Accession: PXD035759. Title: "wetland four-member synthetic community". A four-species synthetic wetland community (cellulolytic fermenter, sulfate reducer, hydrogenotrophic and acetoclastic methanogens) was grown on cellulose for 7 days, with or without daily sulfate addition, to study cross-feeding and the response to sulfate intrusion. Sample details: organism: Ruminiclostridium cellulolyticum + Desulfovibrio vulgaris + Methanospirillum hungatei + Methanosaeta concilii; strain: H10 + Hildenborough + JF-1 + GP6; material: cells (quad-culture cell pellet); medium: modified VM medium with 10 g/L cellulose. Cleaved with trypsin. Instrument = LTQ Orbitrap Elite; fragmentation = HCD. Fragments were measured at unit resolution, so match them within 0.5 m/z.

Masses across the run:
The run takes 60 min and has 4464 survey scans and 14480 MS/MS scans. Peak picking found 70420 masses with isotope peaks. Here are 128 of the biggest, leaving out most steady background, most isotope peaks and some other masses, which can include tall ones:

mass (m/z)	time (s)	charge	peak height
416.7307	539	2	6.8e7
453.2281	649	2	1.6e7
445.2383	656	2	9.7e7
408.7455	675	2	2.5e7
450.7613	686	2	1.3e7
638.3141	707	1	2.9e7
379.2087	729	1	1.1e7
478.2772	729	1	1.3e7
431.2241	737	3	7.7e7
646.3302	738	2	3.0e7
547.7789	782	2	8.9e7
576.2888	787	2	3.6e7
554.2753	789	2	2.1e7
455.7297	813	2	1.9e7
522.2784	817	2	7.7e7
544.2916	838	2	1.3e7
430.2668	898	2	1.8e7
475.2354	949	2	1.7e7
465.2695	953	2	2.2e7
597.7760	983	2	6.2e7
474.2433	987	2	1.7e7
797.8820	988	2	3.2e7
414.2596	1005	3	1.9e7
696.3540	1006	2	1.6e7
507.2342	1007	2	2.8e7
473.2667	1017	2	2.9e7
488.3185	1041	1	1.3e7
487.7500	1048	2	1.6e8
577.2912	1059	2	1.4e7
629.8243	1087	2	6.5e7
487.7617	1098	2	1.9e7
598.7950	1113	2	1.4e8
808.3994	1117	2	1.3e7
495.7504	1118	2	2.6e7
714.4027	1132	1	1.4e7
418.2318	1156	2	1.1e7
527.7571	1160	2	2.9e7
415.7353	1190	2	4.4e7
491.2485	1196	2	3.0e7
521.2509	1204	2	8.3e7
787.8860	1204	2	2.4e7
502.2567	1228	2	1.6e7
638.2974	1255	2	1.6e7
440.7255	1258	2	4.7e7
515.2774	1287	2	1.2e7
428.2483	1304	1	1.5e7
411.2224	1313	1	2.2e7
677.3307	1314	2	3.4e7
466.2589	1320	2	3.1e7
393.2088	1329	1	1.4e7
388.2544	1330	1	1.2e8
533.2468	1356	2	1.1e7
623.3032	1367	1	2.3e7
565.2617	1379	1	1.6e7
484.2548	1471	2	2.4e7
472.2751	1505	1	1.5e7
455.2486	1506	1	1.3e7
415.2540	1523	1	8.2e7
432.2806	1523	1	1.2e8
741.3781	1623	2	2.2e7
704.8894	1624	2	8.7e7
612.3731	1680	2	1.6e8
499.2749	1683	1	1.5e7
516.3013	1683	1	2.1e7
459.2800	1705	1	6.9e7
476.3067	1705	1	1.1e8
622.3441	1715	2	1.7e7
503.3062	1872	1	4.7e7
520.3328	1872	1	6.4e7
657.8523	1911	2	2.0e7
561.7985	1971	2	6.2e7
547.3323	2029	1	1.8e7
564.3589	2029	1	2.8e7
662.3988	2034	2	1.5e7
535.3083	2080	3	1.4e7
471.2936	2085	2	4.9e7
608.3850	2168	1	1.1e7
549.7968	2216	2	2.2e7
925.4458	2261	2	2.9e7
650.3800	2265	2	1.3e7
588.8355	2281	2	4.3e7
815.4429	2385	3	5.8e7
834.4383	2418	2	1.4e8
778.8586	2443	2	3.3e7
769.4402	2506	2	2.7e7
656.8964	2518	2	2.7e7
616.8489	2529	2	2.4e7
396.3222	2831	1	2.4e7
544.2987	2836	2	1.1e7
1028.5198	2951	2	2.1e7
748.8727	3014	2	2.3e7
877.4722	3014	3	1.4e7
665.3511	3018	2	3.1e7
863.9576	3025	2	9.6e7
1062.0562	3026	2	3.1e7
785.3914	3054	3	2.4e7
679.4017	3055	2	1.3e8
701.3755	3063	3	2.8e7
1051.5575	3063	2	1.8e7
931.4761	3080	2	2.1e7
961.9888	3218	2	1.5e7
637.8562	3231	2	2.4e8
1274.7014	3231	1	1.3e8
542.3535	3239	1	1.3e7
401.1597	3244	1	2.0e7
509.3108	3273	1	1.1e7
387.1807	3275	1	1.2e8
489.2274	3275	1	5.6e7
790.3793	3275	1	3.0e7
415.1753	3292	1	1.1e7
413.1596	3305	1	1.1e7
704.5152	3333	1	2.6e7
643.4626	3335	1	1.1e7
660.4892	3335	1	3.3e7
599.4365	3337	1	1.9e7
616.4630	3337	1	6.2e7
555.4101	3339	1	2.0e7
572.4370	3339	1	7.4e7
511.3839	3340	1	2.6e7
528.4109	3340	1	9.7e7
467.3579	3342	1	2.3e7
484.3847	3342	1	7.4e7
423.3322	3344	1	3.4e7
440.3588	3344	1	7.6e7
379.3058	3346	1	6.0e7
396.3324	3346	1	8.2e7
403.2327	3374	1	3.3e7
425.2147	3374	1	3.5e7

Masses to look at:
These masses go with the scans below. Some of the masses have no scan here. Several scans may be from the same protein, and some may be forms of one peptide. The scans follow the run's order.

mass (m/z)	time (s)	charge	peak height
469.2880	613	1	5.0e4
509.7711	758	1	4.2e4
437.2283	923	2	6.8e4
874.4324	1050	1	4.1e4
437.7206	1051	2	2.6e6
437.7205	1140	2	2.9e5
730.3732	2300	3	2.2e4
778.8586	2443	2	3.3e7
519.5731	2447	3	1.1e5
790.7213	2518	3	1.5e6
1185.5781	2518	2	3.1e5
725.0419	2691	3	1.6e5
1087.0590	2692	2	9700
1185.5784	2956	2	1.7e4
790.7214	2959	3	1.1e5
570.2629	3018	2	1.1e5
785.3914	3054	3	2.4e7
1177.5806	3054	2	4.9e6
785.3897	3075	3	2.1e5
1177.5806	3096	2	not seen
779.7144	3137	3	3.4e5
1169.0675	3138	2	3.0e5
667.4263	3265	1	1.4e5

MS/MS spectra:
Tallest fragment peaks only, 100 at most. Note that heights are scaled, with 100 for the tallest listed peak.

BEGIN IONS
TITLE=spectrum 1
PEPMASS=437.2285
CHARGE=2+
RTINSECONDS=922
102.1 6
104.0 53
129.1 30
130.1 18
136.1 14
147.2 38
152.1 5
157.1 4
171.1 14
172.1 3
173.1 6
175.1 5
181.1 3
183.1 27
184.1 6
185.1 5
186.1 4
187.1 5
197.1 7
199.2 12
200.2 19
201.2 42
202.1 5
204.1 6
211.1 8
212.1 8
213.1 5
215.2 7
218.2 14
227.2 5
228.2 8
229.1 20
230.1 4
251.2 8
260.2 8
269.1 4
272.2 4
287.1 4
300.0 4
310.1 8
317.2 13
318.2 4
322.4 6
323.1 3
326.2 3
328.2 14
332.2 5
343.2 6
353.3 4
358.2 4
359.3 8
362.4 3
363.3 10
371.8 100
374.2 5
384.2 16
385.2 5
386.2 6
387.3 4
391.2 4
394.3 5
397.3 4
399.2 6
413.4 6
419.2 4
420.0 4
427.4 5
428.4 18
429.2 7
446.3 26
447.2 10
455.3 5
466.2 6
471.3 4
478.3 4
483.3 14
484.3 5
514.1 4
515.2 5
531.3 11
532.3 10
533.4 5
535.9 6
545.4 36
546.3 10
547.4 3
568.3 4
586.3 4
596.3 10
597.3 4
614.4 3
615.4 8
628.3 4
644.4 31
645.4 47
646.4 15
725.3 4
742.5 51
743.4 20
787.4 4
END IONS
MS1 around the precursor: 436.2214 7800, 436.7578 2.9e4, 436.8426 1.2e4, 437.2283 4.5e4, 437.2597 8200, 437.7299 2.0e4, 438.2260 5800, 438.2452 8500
Match: MPNGDVIK [confident, 98%]
Assigned peaks: y1-18 = 129.1, y1 = 147.2, a2 = 201.2, b2-18 = 211.1, b2 = 229.1, y2 = 260.2, b3-17 = 326.2, b3 = 343.2, y3 = 359.3, y7^2 = 371.8, p-18^2 = 428.4, b5 = 515.2, y5 = 531.3, b6-18 = 596.3, b6 = 614.4, y6 = 645.4, y6 M+1 = 646.4, y7 = 742.5, y7 M+1 = 743.4

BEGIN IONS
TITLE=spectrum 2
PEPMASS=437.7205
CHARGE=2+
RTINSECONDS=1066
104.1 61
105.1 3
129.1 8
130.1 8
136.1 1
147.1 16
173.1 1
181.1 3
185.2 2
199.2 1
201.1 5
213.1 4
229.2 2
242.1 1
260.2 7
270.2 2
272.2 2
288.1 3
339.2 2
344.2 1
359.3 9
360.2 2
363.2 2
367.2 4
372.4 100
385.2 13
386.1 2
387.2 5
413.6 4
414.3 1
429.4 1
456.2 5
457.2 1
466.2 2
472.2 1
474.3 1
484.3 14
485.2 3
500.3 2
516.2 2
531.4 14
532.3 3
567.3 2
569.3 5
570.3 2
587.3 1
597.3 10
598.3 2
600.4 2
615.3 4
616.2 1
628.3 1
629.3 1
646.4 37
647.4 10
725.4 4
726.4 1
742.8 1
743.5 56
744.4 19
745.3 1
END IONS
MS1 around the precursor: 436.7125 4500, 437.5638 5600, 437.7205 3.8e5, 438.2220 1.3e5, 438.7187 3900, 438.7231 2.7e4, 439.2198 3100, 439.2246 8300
Relative to scan 1, this peptide measures about 0.98 Da heavier. Recurring here: that scan's b2, y1, y2, y3 and y5.
Match: MPN[+0.9840]GDVIK [confident, 99%]
Assigned peaks: y1-18 = 129.1, y1-17 = 130.1, y1 = 147.1, a2 = 201.1, b2 = 229.2, y2 = 260.2, y3 = 359.3, y3 M+1 = 360.2, y7^2 = 372.4, y4-18 = 456.2, y4-18 M+1 = 457.2, b5 = 516.2, y5 = 531.4, y5 M+1 = 532.3, b6-18 = 597.3, b6 = 615.3, b6 M+1 = 616.2, y6 = 646.4, y6 M+1 = 647.4, y7-18 = 725.4, y7 = 743.5, y7 M+1 = 744.4

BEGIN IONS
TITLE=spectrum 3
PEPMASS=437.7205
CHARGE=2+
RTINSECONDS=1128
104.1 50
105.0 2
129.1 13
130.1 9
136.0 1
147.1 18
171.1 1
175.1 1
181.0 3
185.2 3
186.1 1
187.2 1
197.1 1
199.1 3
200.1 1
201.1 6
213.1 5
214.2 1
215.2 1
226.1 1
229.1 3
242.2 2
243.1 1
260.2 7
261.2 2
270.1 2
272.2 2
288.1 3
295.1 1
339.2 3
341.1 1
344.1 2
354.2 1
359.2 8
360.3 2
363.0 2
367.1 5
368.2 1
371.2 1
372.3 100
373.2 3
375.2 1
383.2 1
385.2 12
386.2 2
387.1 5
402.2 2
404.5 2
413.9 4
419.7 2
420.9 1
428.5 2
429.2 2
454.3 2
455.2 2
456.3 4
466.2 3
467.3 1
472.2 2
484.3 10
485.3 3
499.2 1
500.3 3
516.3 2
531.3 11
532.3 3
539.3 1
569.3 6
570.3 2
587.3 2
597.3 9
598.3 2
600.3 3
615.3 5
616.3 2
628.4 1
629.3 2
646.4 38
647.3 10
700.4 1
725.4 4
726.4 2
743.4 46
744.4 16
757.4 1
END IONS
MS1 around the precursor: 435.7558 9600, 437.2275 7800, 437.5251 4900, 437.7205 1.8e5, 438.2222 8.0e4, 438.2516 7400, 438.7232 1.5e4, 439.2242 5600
Same precursor as scan 2. Shared peaks include that scan's b6, y1, y2, y3, y5, y6, y7 and y7^2.
Match: MPN[+0.9840]GDVIK [confident, 99%]
Assigned peaks: y1-18 = 129.1, y1 = 147.1, a2 = 201.1, b2 = 229.1, y2 = 260.2, y3 = 359.2, y3 M+1 = 360.3, y7^2 = 372.3, y4-18 = 456.3, b5 = 516.3, y5 = 531.3, y5 M+1 = 532.3, a6 = 587.3, b6-18 = 597.3, b6 = 615.3, b6 M+1 = 616.3, y6 = 646.4, y6 M+1 = 647.3, y7-18 = 725.4, y7-18 M+1 = 726.4, y7 = 743.4, y7 M+1 = 744.4

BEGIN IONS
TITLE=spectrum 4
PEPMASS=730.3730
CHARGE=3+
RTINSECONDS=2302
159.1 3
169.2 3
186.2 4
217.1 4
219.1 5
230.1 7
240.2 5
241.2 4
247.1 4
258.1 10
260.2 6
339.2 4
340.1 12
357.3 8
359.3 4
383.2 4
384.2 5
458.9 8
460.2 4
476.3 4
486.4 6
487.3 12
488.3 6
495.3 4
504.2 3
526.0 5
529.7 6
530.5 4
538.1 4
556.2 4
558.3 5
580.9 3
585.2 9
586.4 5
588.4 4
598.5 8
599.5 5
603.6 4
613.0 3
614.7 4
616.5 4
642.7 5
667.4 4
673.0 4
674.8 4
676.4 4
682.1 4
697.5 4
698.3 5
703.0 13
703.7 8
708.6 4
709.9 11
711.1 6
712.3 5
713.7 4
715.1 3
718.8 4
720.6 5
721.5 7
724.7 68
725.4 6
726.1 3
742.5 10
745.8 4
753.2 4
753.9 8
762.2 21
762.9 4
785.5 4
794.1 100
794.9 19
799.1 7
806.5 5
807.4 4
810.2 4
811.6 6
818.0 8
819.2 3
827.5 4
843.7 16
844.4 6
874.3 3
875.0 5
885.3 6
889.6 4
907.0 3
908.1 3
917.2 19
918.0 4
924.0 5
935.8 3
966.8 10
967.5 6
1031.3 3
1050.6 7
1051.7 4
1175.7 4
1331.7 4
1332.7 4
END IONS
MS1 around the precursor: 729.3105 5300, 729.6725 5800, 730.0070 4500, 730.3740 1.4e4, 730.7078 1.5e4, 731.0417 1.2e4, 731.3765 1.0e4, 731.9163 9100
Compared with scan 1, this peptide measures about 1315.65 Da heavier. The peaks in common include scan 1's y2, y3 and y7.
Match: QEVFVPAGWTGKM[+15.9949]PNGDVIK [confident, 99%]
Assigned peaks: W immonium = 159.1, b2-18 = 240.2, b2 = 258.1, y2 = 260.2, b3-17 = 340.1, b3 = 357.3, y3 = 359.3, b4-17 = 487.3, b4 = 504.2, b5-18 = 585.2, y11^2 = 588.4, y13^2 = 709.9, y7 = 742.5, y15^2 = 794.1, y16^2 = 843.7, y8 = 889.6, y17^2 = 917.2, y18^2 = 966.8, y11 = 1175.7

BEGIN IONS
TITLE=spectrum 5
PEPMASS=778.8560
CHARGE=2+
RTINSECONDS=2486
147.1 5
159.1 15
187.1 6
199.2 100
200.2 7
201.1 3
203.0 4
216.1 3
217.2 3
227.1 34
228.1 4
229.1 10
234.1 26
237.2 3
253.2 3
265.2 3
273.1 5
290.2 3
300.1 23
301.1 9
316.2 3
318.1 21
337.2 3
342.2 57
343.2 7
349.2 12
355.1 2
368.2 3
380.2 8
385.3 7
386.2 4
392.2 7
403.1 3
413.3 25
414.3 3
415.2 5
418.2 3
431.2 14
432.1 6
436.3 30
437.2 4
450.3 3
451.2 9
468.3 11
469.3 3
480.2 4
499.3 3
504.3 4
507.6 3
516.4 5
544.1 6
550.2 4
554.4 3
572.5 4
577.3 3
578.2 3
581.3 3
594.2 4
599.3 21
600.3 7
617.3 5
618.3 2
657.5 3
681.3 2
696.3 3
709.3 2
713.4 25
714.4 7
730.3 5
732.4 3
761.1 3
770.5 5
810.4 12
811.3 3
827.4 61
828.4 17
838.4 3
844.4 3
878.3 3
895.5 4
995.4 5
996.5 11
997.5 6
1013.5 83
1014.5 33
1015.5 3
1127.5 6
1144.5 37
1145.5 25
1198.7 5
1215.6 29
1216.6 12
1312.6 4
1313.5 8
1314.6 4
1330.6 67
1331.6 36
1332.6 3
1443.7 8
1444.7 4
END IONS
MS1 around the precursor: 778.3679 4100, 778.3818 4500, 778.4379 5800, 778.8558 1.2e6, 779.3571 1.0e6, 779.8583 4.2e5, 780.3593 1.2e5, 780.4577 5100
Match: LLDAMWNNYSDSK [confident, 99%]
Assigned peaks: y1 = 147.1, W immonium = 159.1, a2 = 199.2, y2-18 = 216.1, b2 = 227.1, y2 = 234.1, b3 = 342.2, y3 = 349.2, a4 = 385.3, b4 = 413.3, y4-18 = 418.2, y4 = 436.3, y4 M+1 = 437.2, a5 = 516.4, y5-18 = 581.3, y5 = 599.3, y5 M+1 = 600.3, y6 = 713.4, y6 M+1 = 714.4, b6 = 730.3, y7-17 = 810.4, y7-17 M+1 = 811.3, y7 = 827.4, y7 M+1 = 828.4, b7 = 844.4, y8-18 = 995.4, y8-17 = 996.5, y8-17 M+1 = 997.5, y8 = 1013.5, y8 M+1 = 1014.5, y9-17 = 1127.5, y9 = 1144.5, y9 M+1 = 1145.5, y10 = 1215.6, y10 M+1 = 1216.6, y11-18 = 1312.6, y11-17 = 1313.5, y11-17 M+1 = 1314.6, y11 = 1330.6, y11 M+1 = 1331.6, y12 = 1443.7, y12 M+1 = 1444.7

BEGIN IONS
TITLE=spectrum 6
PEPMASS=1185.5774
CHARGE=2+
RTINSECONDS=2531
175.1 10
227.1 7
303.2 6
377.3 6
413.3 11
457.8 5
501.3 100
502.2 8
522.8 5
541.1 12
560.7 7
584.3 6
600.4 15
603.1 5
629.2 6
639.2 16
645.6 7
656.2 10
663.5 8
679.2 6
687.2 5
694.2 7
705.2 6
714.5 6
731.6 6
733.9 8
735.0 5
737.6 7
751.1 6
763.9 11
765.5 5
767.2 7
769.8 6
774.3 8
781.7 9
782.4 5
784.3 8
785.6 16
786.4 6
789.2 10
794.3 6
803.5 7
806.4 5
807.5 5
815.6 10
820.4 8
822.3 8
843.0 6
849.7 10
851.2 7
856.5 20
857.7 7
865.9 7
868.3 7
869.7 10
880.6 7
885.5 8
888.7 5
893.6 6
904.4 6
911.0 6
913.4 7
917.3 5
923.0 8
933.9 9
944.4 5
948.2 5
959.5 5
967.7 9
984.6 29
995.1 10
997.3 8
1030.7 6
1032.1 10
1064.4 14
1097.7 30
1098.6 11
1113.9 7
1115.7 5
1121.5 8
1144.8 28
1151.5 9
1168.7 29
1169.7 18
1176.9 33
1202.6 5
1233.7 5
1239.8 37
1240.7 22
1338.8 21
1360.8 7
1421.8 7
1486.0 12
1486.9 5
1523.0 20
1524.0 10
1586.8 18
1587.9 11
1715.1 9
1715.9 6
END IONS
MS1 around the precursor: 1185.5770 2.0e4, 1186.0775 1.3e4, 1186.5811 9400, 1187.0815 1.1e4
Match: QDPEWQTM[+15.9949]VAALQAGQVPTQR [confident, 99%]
Assigned peaks: y1 = 175.1, b2-17 = 227.1, y2 = 303.2, y4 = 501.3, y4 M+1 = 502.2, y5 = 600.4, b5-17 = 639.2, b5 = 656.2, b6-17 = 767.2, b6 = 784.3, y7 = 785.6, y7 M+1 = 786.4, y8 = 856.5, y8 M+1 = 857.7, b7-17 = 868.3, b7 = 885.5, y9 = 984.6, y19^2 = 1064.4, y10 = 1097.7, y10 M+1 = 1098.6, y11 = 1168.7, y11 M+1 = 1169.7, p-18^2 = 1176.9, b10 = 1202.6, y12 = 1239.8, y12 M+1 = 1240.7, y13 = 1338.8, y14 = 1486.0, y14 M+1 = 1486.9, y15 = 1586.8, y15 M+1 = 1587.9

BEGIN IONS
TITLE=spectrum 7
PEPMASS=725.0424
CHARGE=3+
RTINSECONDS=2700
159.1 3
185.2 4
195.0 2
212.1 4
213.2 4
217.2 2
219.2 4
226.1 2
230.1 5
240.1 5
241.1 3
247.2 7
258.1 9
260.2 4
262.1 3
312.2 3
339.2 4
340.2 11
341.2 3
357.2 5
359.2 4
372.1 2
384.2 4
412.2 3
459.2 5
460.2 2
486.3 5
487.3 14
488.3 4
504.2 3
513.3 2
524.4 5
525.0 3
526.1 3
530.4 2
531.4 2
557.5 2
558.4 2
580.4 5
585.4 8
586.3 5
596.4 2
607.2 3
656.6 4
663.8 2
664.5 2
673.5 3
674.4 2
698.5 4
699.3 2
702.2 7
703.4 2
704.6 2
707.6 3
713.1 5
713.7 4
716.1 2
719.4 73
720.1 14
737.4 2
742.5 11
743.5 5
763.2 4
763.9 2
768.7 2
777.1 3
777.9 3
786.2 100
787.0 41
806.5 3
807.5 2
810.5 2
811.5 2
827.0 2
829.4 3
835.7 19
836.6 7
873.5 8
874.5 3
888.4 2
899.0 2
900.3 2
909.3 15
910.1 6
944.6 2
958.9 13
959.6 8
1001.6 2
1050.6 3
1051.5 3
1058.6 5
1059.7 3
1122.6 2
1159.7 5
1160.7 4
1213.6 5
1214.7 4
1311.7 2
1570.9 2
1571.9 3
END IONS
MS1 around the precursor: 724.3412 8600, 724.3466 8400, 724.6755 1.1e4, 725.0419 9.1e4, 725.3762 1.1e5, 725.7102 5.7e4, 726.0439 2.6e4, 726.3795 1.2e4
Against scan 4, this peptide measures about 15.99 Da lighter. Recurring here: that scan's b2, b3, b4, y2 and y7. Moved by the same mass, divided by the ion's charge: scan 4's y8 to 873.5, y11 to 1159.7, y11^2 to 580.4, y15^2 to 786.2, y16^2 to 835.7.
Match: QEVFVPAGWTGKMPNGDVIK [confident, 99%]
Assigned peaks: W immonium = 159.1, a2 = 230.1, b2-18 = 240.1, b2 = 258.1, y2 = 260.2, b3-18 = 339.2, b3-17 = 340.2, b3 = 357.2, b4-17 = 487.3, b4-17 M+1 = 488.3, b4 = 504.2, y11^2 = 580.4, b5-18 = 585.4, y12^2 = 673.5, p-18^3 = 719.4, y14^2 = 737.4, y7 = 742.5, y15^2 = 786.2, b8-18 = 810.5, y16^2 = 835.7, y8 = 873.5, y8 M+1 = 874.5, y17^2 = 909.3, y18^2 = 958.9, y9 = 1001.6, y10 = 1058.6, y10 M+1 = 1059.7, y11 = 1159.7, y11 M+1 = 1160.7, y15 = 1570.9

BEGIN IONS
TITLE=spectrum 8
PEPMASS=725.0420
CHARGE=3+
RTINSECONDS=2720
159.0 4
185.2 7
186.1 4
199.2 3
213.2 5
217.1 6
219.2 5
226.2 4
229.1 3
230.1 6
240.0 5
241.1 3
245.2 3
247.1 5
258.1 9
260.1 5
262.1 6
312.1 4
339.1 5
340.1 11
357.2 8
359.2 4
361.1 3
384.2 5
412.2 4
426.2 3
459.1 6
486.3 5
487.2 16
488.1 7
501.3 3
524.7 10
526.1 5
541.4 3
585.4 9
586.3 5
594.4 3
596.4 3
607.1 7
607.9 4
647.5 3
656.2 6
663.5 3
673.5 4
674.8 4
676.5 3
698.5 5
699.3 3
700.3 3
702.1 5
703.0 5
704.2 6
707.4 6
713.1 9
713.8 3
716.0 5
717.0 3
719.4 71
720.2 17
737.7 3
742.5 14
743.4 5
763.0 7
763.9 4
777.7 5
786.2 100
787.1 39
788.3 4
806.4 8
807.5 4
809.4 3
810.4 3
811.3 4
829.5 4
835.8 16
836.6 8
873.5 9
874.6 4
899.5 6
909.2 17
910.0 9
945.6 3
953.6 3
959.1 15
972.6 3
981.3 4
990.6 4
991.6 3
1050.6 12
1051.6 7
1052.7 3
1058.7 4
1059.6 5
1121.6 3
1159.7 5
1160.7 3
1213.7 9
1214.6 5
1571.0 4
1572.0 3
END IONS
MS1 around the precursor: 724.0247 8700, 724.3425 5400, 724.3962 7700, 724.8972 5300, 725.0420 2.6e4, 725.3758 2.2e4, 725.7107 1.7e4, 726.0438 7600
The same precursor as scan 7 and at about the same time. Shared peaks include that scan's y7, y8, y10, y11, y12^2, y15^2, y16^2 and y17^2.
Match: QEVFVPAGWTGKMPNGDVIK [confident, 99%]
Assigned peaks: W immonium = 159.0, a2 = 230.1, b2 = 258.1, y2 = 260.1, b3-18 = 339.1, b3-17 = 340.1, b3 = 357.2, y3 = 359.2, b4-17 = 487.2, b4-17 M+1 = 488.1, y15^3 = 524.7, b5-18 = 585.4, y12^2 = 673.5, y13^2 = 702.1, p-18^3 = 719.4, y7 = 742.5, y7 M+1 = 743.4, y15^2 = 786.2, y16^2 = 835.8, y8 = 873.5, y8 M+1 = 874.6, y17^2 = 909.2, y10 = 1058.7, y11 = 1159.7, y11 M+1 = 1160.7

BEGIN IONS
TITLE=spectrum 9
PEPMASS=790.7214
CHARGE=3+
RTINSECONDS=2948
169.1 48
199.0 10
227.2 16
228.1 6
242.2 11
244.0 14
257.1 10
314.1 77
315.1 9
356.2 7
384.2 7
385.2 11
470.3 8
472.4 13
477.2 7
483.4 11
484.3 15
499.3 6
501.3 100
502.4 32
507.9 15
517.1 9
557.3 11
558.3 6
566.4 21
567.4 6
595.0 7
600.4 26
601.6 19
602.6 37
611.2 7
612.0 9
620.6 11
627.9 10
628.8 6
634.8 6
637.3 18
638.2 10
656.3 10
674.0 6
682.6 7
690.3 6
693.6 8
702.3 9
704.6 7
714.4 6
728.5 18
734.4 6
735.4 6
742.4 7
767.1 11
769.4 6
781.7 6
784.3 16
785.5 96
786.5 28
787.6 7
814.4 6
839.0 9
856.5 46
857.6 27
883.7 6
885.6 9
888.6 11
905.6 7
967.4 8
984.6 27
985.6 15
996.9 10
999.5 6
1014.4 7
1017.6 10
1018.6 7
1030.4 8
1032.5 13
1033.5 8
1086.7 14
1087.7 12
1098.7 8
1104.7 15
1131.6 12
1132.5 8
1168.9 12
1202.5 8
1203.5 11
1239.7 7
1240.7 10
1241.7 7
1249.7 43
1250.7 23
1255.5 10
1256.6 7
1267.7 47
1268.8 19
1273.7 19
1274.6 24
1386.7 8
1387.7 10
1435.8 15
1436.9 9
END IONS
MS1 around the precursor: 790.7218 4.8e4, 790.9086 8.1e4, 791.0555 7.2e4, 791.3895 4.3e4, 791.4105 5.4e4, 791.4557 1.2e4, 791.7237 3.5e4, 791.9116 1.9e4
The same neutral mass as scan 6, at another charge, but 7 min later. The peaks in common include scan 6's b6, b10, y4, y5, y7, y8, y9 and y12.
Match: QDPEWQTM[+15.9949]VAALQAGQVPTQR [confident, 99%]
Assigned peaks: b2 = 244.0, b4 = 470.3, y4-17 = 484.3, y4 = 501.3, y4 M+1 = 502.4, y5 = 600.4, y12^2 = 620.6, b11^2 = 637.3, b5 = 656.3, y6 = 728.5, b6 = 784.3, y7 = 785.5, y7 M+1 = 786.5, y8 = 856.5, y8 M+1 = 857.6, y9 = 984.6, y9 M+1 = 985.6, b8-18 = 1014.4, b8 = 1032.5, b8 M+1 = 1033.5, b20^2 = 1098.7, b9 = 1131.6, b9 M+1 = 1132.5, b10 = 1202.5, y12 = 1239.7, b11 = 1273.7, b12 = 1386.7

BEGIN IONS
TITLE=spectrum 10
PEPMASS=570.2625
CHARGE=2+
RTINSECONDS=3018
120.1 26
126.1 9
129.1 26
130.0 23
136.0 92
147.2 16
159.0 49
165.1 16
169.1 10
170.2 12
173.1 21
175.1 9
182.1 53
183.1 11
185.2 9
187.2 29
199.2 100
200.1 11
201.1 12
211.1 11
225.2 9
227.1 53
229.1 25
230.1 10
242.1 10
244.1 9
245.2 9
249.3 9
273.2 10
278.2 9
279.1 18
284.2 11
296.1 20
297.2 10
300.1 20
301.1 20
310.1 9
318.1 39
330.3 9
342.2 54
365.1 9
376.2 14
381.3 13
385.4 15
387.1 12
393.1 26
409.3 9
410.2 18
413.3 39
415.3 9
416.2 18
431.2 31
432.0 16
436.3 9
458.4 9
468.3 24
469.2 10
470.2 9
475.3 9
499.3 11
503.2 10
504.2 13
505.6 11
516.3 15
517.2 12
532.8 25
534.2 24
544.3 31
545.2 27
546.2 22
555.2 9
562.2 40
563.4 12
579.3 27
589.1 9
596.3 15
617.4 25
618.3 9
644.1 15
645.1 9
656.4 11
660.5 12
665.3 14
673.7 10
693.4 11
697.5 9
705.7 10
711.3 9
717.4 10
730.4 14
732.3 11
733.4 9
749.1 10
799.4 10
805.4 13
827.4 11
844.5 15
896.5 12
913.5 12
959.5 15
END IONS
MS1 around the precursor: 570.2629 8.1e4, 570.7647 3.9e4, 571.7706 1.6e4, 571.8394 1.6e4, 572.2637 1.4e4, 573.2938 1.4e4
Relative to scan 5, this peptide measures about 417.19 Da lighter. Shared peaks include scan 5's b2, b3, b4, b6 and b7. Moved by the same mass: scan 5's y5 to 182.1 (y1 here), y6 to 296.1 (y2 here), y7 to 410.2 (y3 here), y8 to 596.3 (y4 here).
Match: LLDAMWNNY [confident, 99%]
Assigned peaks: Y immonium = 136.0, W immonium = 159.0, y1 = 182.1, a2 = 199.2, b2 = 227.1, y2-18 = 278.2, y2 = 296.1, b3 = 342.2, y3 = 410.2, b4 = 413.3, b5 = 544.3, p-17^2 = 562.2, y4-17 = 579.3, y4 = 596.3, b6 = 730.4, b7-17 = 827.4, b7 = 844.5

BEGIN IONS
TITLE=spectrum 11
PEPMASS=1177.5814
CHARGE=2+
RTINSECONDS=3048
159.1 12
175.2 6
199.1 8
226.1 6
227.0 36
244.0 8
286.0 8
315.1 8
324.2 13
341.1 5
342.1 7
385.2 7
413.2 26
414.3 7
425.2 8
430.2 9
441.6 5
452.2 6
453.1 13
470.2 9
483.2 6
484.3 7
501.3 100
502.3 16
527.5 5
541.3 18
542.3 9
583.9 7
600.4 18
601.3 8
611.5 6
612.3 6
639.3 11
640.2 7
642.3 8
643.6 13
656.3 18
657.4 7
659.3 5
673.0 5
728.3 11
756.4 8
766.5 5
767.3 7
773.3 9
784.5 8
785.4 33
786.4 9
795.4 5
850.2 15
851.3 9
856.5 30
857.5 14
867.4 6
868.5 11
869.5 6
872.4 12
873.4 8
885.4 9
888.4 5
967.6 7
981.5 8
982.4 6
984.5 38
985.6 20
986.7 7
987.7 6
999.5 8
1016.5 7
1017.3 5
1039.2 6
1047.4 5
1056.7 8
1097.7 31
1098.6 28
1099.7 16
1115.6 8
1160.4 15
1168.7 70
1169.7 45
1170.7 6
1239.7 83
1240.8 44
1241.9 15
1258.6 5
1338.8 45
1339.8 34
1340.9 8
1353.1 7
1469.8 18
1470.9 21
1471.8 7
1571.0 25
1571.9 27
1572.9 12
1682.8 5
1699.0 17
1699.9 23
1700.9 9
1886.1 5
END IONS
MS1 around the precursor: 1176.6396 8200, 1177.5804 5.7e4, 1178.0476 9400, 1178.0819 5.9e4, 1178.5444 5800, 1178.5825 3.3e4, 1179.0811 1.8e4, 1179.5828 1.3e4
Against scan 6, the neutral mass is about 15.99 Da lighter. Recurring here: that scan's y4, y5, y7, y8, y9, y10, y12 and y13. Moved by the same mass: scan 6's y14 to 1469.8, y15 to 1571.0.
Match: QDPEWQTMVAALQAGQVPTQR [confident, 99%]
Assigned peaks: W immonium = 159.1, y1 = 175.2, b2-18 = 226.1, b2-17 = 227.0, b2 = 244.0, b3-17 = 324.2, b3 = 341.1, b4-18 = 452.2, b4-17 = 453.1, b4 = 470.2, y4-17 = 484.3, y4 = 501.3, y4 M+1 = 502.3, y5 = 600.4, y5 M+1 = 601.3, y12-18^2 = 611.5, b5-17 = 639.3, b5 = 656.3, b5 M+1 = 657.4, a6 = 756.4, b6-18 = 766.5, b6-17 = 767.3, b6 = 784.5, y7 = 785.4, y7 M+1 = 786.4, y16^2 = 850.2, y8 = 856.5, b7-18 = 867.4, b7-17 = 868.5, b7-17 M+1 = 869.5, b7 = 885.4, y9-17 = 967.6, y9 = 984.5, y9 M+1 = 985.6, b8-17 = 999.5, b8 = 1016.5, y10 = 1097.7, b9 = 1115.6, y12 = 1239.7, y12 M+1 = 1240.8, y13 = 1338.8, y13 M+1 = 1339.8, y14 = 1469.8, y15 = 1571.0, y15 M+1 = 1571.9, y16 = 1699.0

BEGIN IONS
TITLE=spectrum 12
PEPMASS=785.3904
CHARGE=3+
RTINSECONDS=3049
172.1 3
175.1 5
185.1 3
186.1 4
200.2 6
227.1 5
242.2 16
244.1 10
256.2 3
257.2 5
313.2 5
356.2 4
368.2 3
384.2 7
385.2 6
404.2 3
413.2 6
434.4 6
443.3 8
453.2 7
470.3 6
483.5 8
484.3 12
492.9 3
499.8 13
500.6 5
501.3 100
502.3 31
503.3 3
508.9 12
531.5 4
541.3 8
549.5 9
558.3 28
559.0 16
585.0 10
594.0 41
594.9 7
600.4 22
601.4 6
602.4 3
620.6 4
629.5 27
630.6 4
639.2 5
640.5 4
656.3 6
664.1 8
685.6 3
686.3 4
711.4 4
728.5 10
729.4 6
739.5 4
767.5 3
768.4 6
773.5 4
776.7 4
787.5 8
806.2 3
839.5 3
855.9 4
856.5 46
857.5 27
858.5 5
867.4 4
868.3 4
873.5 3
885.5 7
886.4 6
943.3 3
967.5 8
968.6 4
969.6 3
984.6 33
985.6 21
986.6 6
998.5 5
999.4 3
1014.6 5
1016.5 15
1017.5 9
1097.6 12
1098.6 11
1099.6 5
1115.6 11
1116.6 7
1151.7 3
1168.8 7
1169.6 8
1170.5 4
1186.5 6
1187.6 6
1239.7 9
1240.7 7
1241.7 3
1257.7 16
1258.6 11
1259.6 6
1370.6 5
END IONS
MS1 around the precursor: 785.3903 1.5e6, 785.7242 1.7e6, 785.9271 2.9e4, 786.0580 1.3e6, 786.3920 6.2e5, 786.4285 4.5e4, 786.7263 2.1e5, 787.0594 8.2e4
Same neutral mass as scan 11, in a different charge state and at about the same time. The peaks in common include scan 11's b8, b9, y1, y4, y5, y8, y9 and y12.
Match: QDPEWQTMVAALQAGQVPTQR [confident, 99%]
Assigned peaks: y1 = 175.1, b2-17 = 227.1, b2 = 244.1, a3 = 313.2, y3 = 404.2, b4-17 = 453.2, b4 = 470.3, y4-17 = 484.3, y4 = 501.3, y4 M+1 = 502.3, b8^2 = 508.9, y10^2 = 549.5, b9^2 = 558.3, y11^2 or b10-18^2 = 585.0, b10^2 = 594.0, y5 = 600.4, y5 M+1 = 601.4, b11^2 = 629.5, b5-17 = 639.2, b5 = 656.3, y6-17 = 711.4, y6 = 728.5, y6 M+1 = 729.4, y7-17 = 768.4, y8-17 = 839.5, y8 = 856.5, y8 M+1 = 857.5, b7-18 = 867.4, b7 = 885.5, y9 = 984.6, y9 M+1 = 985.6, b8 = 1016.5, b8 M+1 = 1017.5, y10 or b9-18 = 1097.6, b9 = 1115.6, b9 M+1 = 1116.6, y11 = 1168.8, b10 = 1186.5, y12 = 1239.7, y12 M+1 = 1240.7, b11 = 1257.7, b11 M+1 = 1258.6, b12 = 1370.6

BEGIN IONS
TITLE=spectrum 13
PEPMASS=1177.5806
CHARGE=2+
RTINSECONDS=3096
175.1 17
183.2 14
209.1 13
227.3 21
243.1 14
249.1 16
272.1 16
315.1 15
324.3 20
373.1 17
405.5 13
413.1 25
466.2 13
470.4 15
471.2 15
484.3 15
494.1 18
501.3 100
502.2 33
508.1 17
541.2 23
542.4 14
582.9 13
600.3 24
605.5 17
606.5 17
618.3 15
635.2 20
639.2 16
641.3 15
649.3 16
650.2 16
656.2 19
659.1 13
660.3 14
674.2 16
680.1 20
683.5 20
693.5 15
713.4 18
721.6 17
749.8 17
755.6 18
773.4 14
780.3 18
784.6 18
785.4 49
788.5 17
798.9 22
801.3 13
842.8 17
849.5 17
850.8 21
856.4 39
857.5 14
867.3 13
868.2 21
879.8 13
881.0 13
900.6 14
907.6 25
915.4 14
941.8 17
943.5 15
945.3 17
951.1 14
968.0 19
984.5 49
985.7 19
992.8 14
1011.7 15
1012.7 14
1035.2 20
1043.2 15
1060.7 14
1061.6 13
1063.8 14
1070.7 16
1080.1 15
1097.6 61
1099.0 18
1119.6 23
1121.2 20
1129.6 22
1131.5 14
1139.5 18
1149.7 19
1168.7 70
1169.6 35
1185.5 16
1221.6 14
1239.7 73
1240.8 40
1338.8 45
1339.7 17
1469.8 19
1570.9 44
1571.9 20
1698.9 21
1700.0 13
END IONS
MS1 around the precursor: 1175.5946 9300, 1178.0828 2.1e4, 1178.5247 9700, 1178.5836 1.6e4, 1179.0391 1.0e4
Same precursor as scan 11. Shared peaks include scan 11's y8, y9, y10, y12, y13, y14, y15 and y16.
Match: QDPEWQTMVAALQAGQVPTQR [confident, 99%]
Assigned peaks: y1 = 175.1, y4-17 = 484.3, y4 = 501.3, y4 M+1 = 502.2, y5 = 600.3, b5-17 = 639.2, b5 = 656.2, y7 = 785.4, y8 = 856.4, y8 M+1 = 857.5, y9 = 984.5, y9 M+1 = 985.7, y10 = 1097.6, y12-18 = 1221.6, y12 = 1239.7, y12 M+1 = 1240.8, y13 = 1338.8, y13 M+1 = 1339.7, y14 = 1469.8, y15 = 1570.9, y15 M+1 = 1571.9, y16 = 1698.9, y16 M+1 = 1700.0

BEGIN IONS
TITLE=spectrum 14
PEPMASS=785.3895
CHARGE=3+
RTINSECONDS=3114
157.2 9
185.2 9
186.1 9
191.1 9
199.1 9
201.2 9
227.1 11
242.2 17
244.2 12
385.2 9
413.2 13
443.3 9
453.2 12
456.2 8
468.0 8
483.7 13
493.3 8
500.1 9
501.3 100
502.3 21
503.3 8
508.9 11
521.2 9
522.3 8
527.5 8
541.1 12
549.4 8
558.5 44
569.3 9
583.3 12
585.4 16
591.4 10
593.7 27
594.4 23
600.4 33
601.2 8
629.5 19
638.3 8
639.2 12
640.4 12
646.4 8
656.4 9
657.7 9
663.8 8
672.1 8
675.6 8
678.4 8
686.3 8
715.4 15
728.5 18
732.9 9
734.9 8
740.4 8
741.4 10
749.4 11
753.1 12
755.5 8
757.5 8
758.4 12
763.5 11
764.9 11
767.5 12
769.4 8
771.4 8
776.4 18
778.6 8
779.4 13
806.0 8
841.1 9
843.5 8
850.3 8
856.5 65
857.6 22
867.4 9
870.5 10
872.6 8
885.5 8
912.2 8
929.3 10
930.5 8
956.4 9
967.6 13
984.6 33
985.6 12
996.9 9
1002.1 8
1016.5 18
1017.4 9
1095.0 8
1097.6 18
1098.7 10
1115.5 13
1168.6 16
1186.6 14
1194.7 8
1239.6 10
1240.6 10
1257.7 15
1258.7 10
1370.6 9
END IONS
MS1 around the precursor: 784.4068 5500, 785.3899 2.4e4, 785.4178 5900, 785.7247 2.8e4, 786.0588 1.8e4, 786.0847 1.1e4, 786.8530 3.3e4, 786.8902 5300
Same neutral mass as scan 13, at another charge and at about the same time. Shared peaks include that scan's b5, y4, y5, y8, y9 and y10.
Match: QDPEWQTMVAALQAGQVPTQR [confident, 99%]
Assigned peaks: y1-18 = 157.2, b2 = 244.2, b4-17 = 453.2, y4 = 501.3, y4 M+1 = 502.3, y10^2 = 549.4, b9^2 = 558.5, y5 = 600.4, y5 M+1 = 601.2, b11^2 = 629.5, b5-18 = 638.3, b5 = 656.4, y6 = 728.5, y7-18 or b6-17 = 767.5, y16^2 = 850.3, y8 = 856.5, y8 M+1 = 857.6, b7-18 = 867.4, b7 = 885.5, y9 = 984.6, y9 M+1 = 985.6, b8 = 1016.5, b8 M+1 = 1017.4, y10 = 1097.6, y10 M+1 = 1098.7, b9 = 1115.5, y11 = 1168.6, b10 = 1186.6, y12 or b11-18 = 1239.6, b11 = 1257.7, b11 M+1 = 1258.7, b12 = 1370.6

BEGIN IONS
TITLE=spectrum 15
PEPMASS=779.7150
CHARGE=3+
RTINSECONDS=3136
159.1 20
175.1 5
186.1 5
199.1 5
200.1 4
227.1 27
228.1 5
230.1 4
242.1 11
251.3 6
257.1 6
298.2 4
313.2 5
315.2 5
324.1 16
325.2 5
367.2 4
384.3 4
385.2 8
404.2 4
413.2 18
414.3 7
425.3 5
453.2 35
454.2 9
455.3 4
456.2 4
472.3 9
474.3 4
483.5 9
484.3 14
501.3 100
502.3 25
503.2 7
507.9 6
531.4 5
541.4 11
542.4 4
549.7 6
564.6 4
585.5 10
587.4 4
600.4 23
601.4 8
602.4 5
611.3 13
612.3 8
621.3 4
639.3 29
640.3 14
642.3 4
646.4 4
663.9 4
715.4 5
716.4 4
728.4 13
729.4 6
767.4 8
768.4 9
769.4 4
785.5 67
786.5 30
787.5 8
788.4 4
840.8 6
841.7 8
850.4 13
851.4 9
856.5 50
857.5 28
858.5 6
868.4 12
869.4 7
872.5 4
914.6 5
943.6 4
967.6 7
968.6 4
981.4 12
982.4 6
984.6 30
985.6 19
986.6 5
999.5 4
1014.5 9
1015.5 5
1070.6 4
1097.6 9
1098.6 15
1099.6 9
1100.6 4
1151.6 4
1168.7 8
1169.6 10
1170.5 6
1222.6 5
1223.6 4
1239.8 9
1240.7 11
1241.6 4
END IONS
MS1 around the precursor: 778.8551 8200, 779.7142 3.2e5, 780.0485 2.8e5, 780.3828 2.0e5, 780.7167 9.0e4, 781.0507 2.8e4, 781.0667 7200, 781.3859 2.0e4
Relative to scan 13, this peptide measures about 17.02 Da lighter. The peaks in common include scan 13's y1, y4, y5, y7, y8, y9, y10 and y12. Shifted by that mass: that scan's b5 to 639.3.
Match: [-17.0265]-QDPEWQTMVAALQAGQVPTQR [confident, 99%]
Assigned peaks: W immonium = 159.1, y1 = 175.1, a2 = 199.1, b2 = 227.1, b3 = 324.1, y3 = 404.2, b4 = 453.2, b4 M+1 = 454.2, y4-17 = 484.3, y4 = 501.3, y4 M+1 = 502.3, b10^2 = 585.5, y5 = 600.4, y5 M+1 = 601.4, a5 or y12-18^2 = 611.3, b5 = 639.3, b5 M+1 = 640.3, y6 = 728.4, y6 M+1 = 729.4, b6 = 767.4, y7 = 785.5, y7 M+1 = 786.5, b7-18 or y16^2 = 850.4, y8 = 856.5, y8 M+1 = 857.5, b7 = 868.4, b8-18 = 981.4, y9 = 984.6, y9 M+1 = 985.6, b8 = 999.5, y10 = 1097.6, b9 = 1098.6, b9 M+1 = 1099.6, y11 = 1168.7, b10 = 1169.6, b10 M+1 = 1170.5, y12 = 1239.8, b11 = 1240.7, b11 M+1 = 1241.6

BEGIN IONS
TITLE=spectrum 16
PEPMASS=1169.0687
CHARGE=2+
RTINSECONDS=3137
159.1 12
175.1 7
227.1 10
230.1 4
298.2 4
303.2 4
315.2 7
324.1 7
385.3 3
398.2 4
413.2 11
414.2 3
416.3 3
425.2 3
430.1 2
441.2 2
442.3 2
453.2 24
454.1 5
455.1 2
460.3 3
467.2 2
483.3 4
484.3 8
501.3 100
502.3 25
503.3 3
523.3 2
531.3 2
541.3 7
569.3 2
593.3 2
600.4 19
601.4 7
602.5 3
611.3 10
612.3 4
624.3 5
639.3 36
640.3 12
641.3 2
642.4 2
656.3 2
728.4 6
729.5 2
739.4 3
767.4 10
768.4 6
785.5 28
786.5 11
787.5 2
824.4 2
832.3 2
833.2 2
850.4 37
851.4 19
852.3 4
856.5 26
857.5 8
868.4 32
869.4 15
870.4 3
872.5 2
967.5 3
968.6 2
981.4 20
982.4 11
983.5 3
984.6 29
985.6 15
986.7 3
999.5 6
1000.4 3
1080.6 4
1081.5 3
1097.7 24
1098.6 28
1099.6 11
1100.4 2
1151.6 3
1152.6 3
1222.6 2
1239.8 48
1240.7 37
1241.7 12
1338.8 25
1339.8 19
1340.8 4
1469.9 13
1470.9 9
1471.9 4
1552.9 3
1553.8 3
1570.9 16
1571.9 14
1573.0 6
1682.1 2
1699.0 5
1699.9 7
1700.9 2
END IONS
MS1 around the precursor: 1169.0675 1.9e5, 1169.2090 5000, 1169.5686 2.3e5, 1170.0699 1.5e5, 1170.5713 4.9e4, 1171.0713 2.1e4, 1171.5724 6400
The same neutral mass as scan 15, in a different charge state and at about the same time. Recurring here: scan 15's y4, y5, y6, y7, y8, y9, y10 and y12.
Match: [-17.0265]-QDPEWQTMVAALQAGQVPTQR [confident, 99%]
Assigned peaks: W immonium = 159.1, y1 = 175.1, b2 = 227.1, y2 = 303.2, b3 = 324.1, a4 = 425.2, b4 = 453.2, b4 M+1 = 454.1, y4-18 = 483.3, y4-17 = 484.3, y4 = 501.3, y4 M+1 = 502.3, y5 = 600.4, y5 M+1 = 601.4, a5 = 611.3, b5 = 639.3, b5 M+1 = 640.3, y6 = 728.4, y6 M+1 = 729.5, a6 = 739.4, b6 = 767.4, y7 = 785.5, y7 M+1 = 786.5, b7-18 = 850.4, y8 = 856.5, y8 M+1 = 857.5, b7 = 868.4, b7 M+1 = 869.4, b8-18 = 981.4, y9 = 984.6, y9 M+1 = 985.6, b8 = 999.5, b8 M+1 = 1000.4, y10 = 1097.7, b9 = 1098.6, b9 M+1 = 1099.6, b10-18 = 1151.6, b11-18 = 1222.6, y12 = 1239.8, y12 M+1 = 1240.7, y13 = 1338.8, y13 M+1 = 1339.8, y14 = 1469.9, y14 M+1 = 1470.9, y15 = 1570.9, y15 M+1 = 1571.9, y16 = 1699.0

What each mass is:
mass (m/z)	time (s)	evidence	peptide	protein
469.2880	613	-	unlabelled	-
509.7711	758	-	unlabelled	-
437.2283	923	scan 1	MPNGDVIK	celCCF
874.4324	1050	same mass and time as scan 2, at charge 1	MPN[+0.9840]GDVIK	celCCF
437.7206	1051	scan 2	MPN[+0.9840]GDVIK	celCCF
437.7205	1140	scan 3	MPN[+0.9840]GDVIK	celCCF
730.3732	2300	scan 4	QEVFVPAGWTGKM[+15.9949]PNGDVIK	celCCF
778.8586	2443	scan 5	LLDAMWNNYSDSK	celCCF
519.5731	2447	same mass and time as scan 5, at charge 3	LLDAMWNNYSDSK	celCCF
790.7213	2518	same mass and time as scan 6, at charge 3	QDPEWQTM[+15.9949]VAALQAGQVPTQR	celCCF
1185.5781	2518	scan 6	QDPEWQTM[+15.9949]VAALQAGQVPTQR	celCCF
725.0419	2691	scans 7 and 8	QEVFVPAGWTGKMPNGDVIK	celCCF
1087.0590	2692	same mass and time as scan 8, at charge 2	QEVFVPAGWTGKMPNGDVIK	celCCF
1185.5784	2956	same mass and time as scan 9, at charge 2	QDPEWQTM[+15.9949]VAALQAGQVPTQR	celCCF
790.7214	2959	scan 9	QDPEWQTM[+15.9949]VAALQAGQVPTQR	celCCF
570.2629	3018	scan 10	LLDAMWNNY	celCCF
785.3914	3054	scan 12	QDPEWQTMVAALQAGQVPTQR	celCCF
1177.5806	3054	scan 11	QDPEWQTMVAALQAGQVPTQR	celCCF
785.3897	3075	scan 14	QDPEWQTMVAALQAGQVPTQR	celCCF
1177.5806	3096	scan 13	QDPEWQTMVAALQAGQVPTQR	celCCF
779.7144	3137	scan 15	[-17.0265]-QDPEWQTMVAALQAGQVPTQR	celCCF
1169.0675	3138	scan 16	[-17.0265]-QDPEWQTMVAALQAGQVPTQR	celCCF
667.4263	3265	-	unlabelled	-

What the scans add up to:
- Scans 1, 2, 3, 4, 5, 6, 7, 8, 9, 10, 11, 12, 13, 14, 15 and 16: 5 peptides of Endoglucanase F (celCCF, P37698). These scans cover residues 553-565, 582-601 and 615-635 of its 722 residues.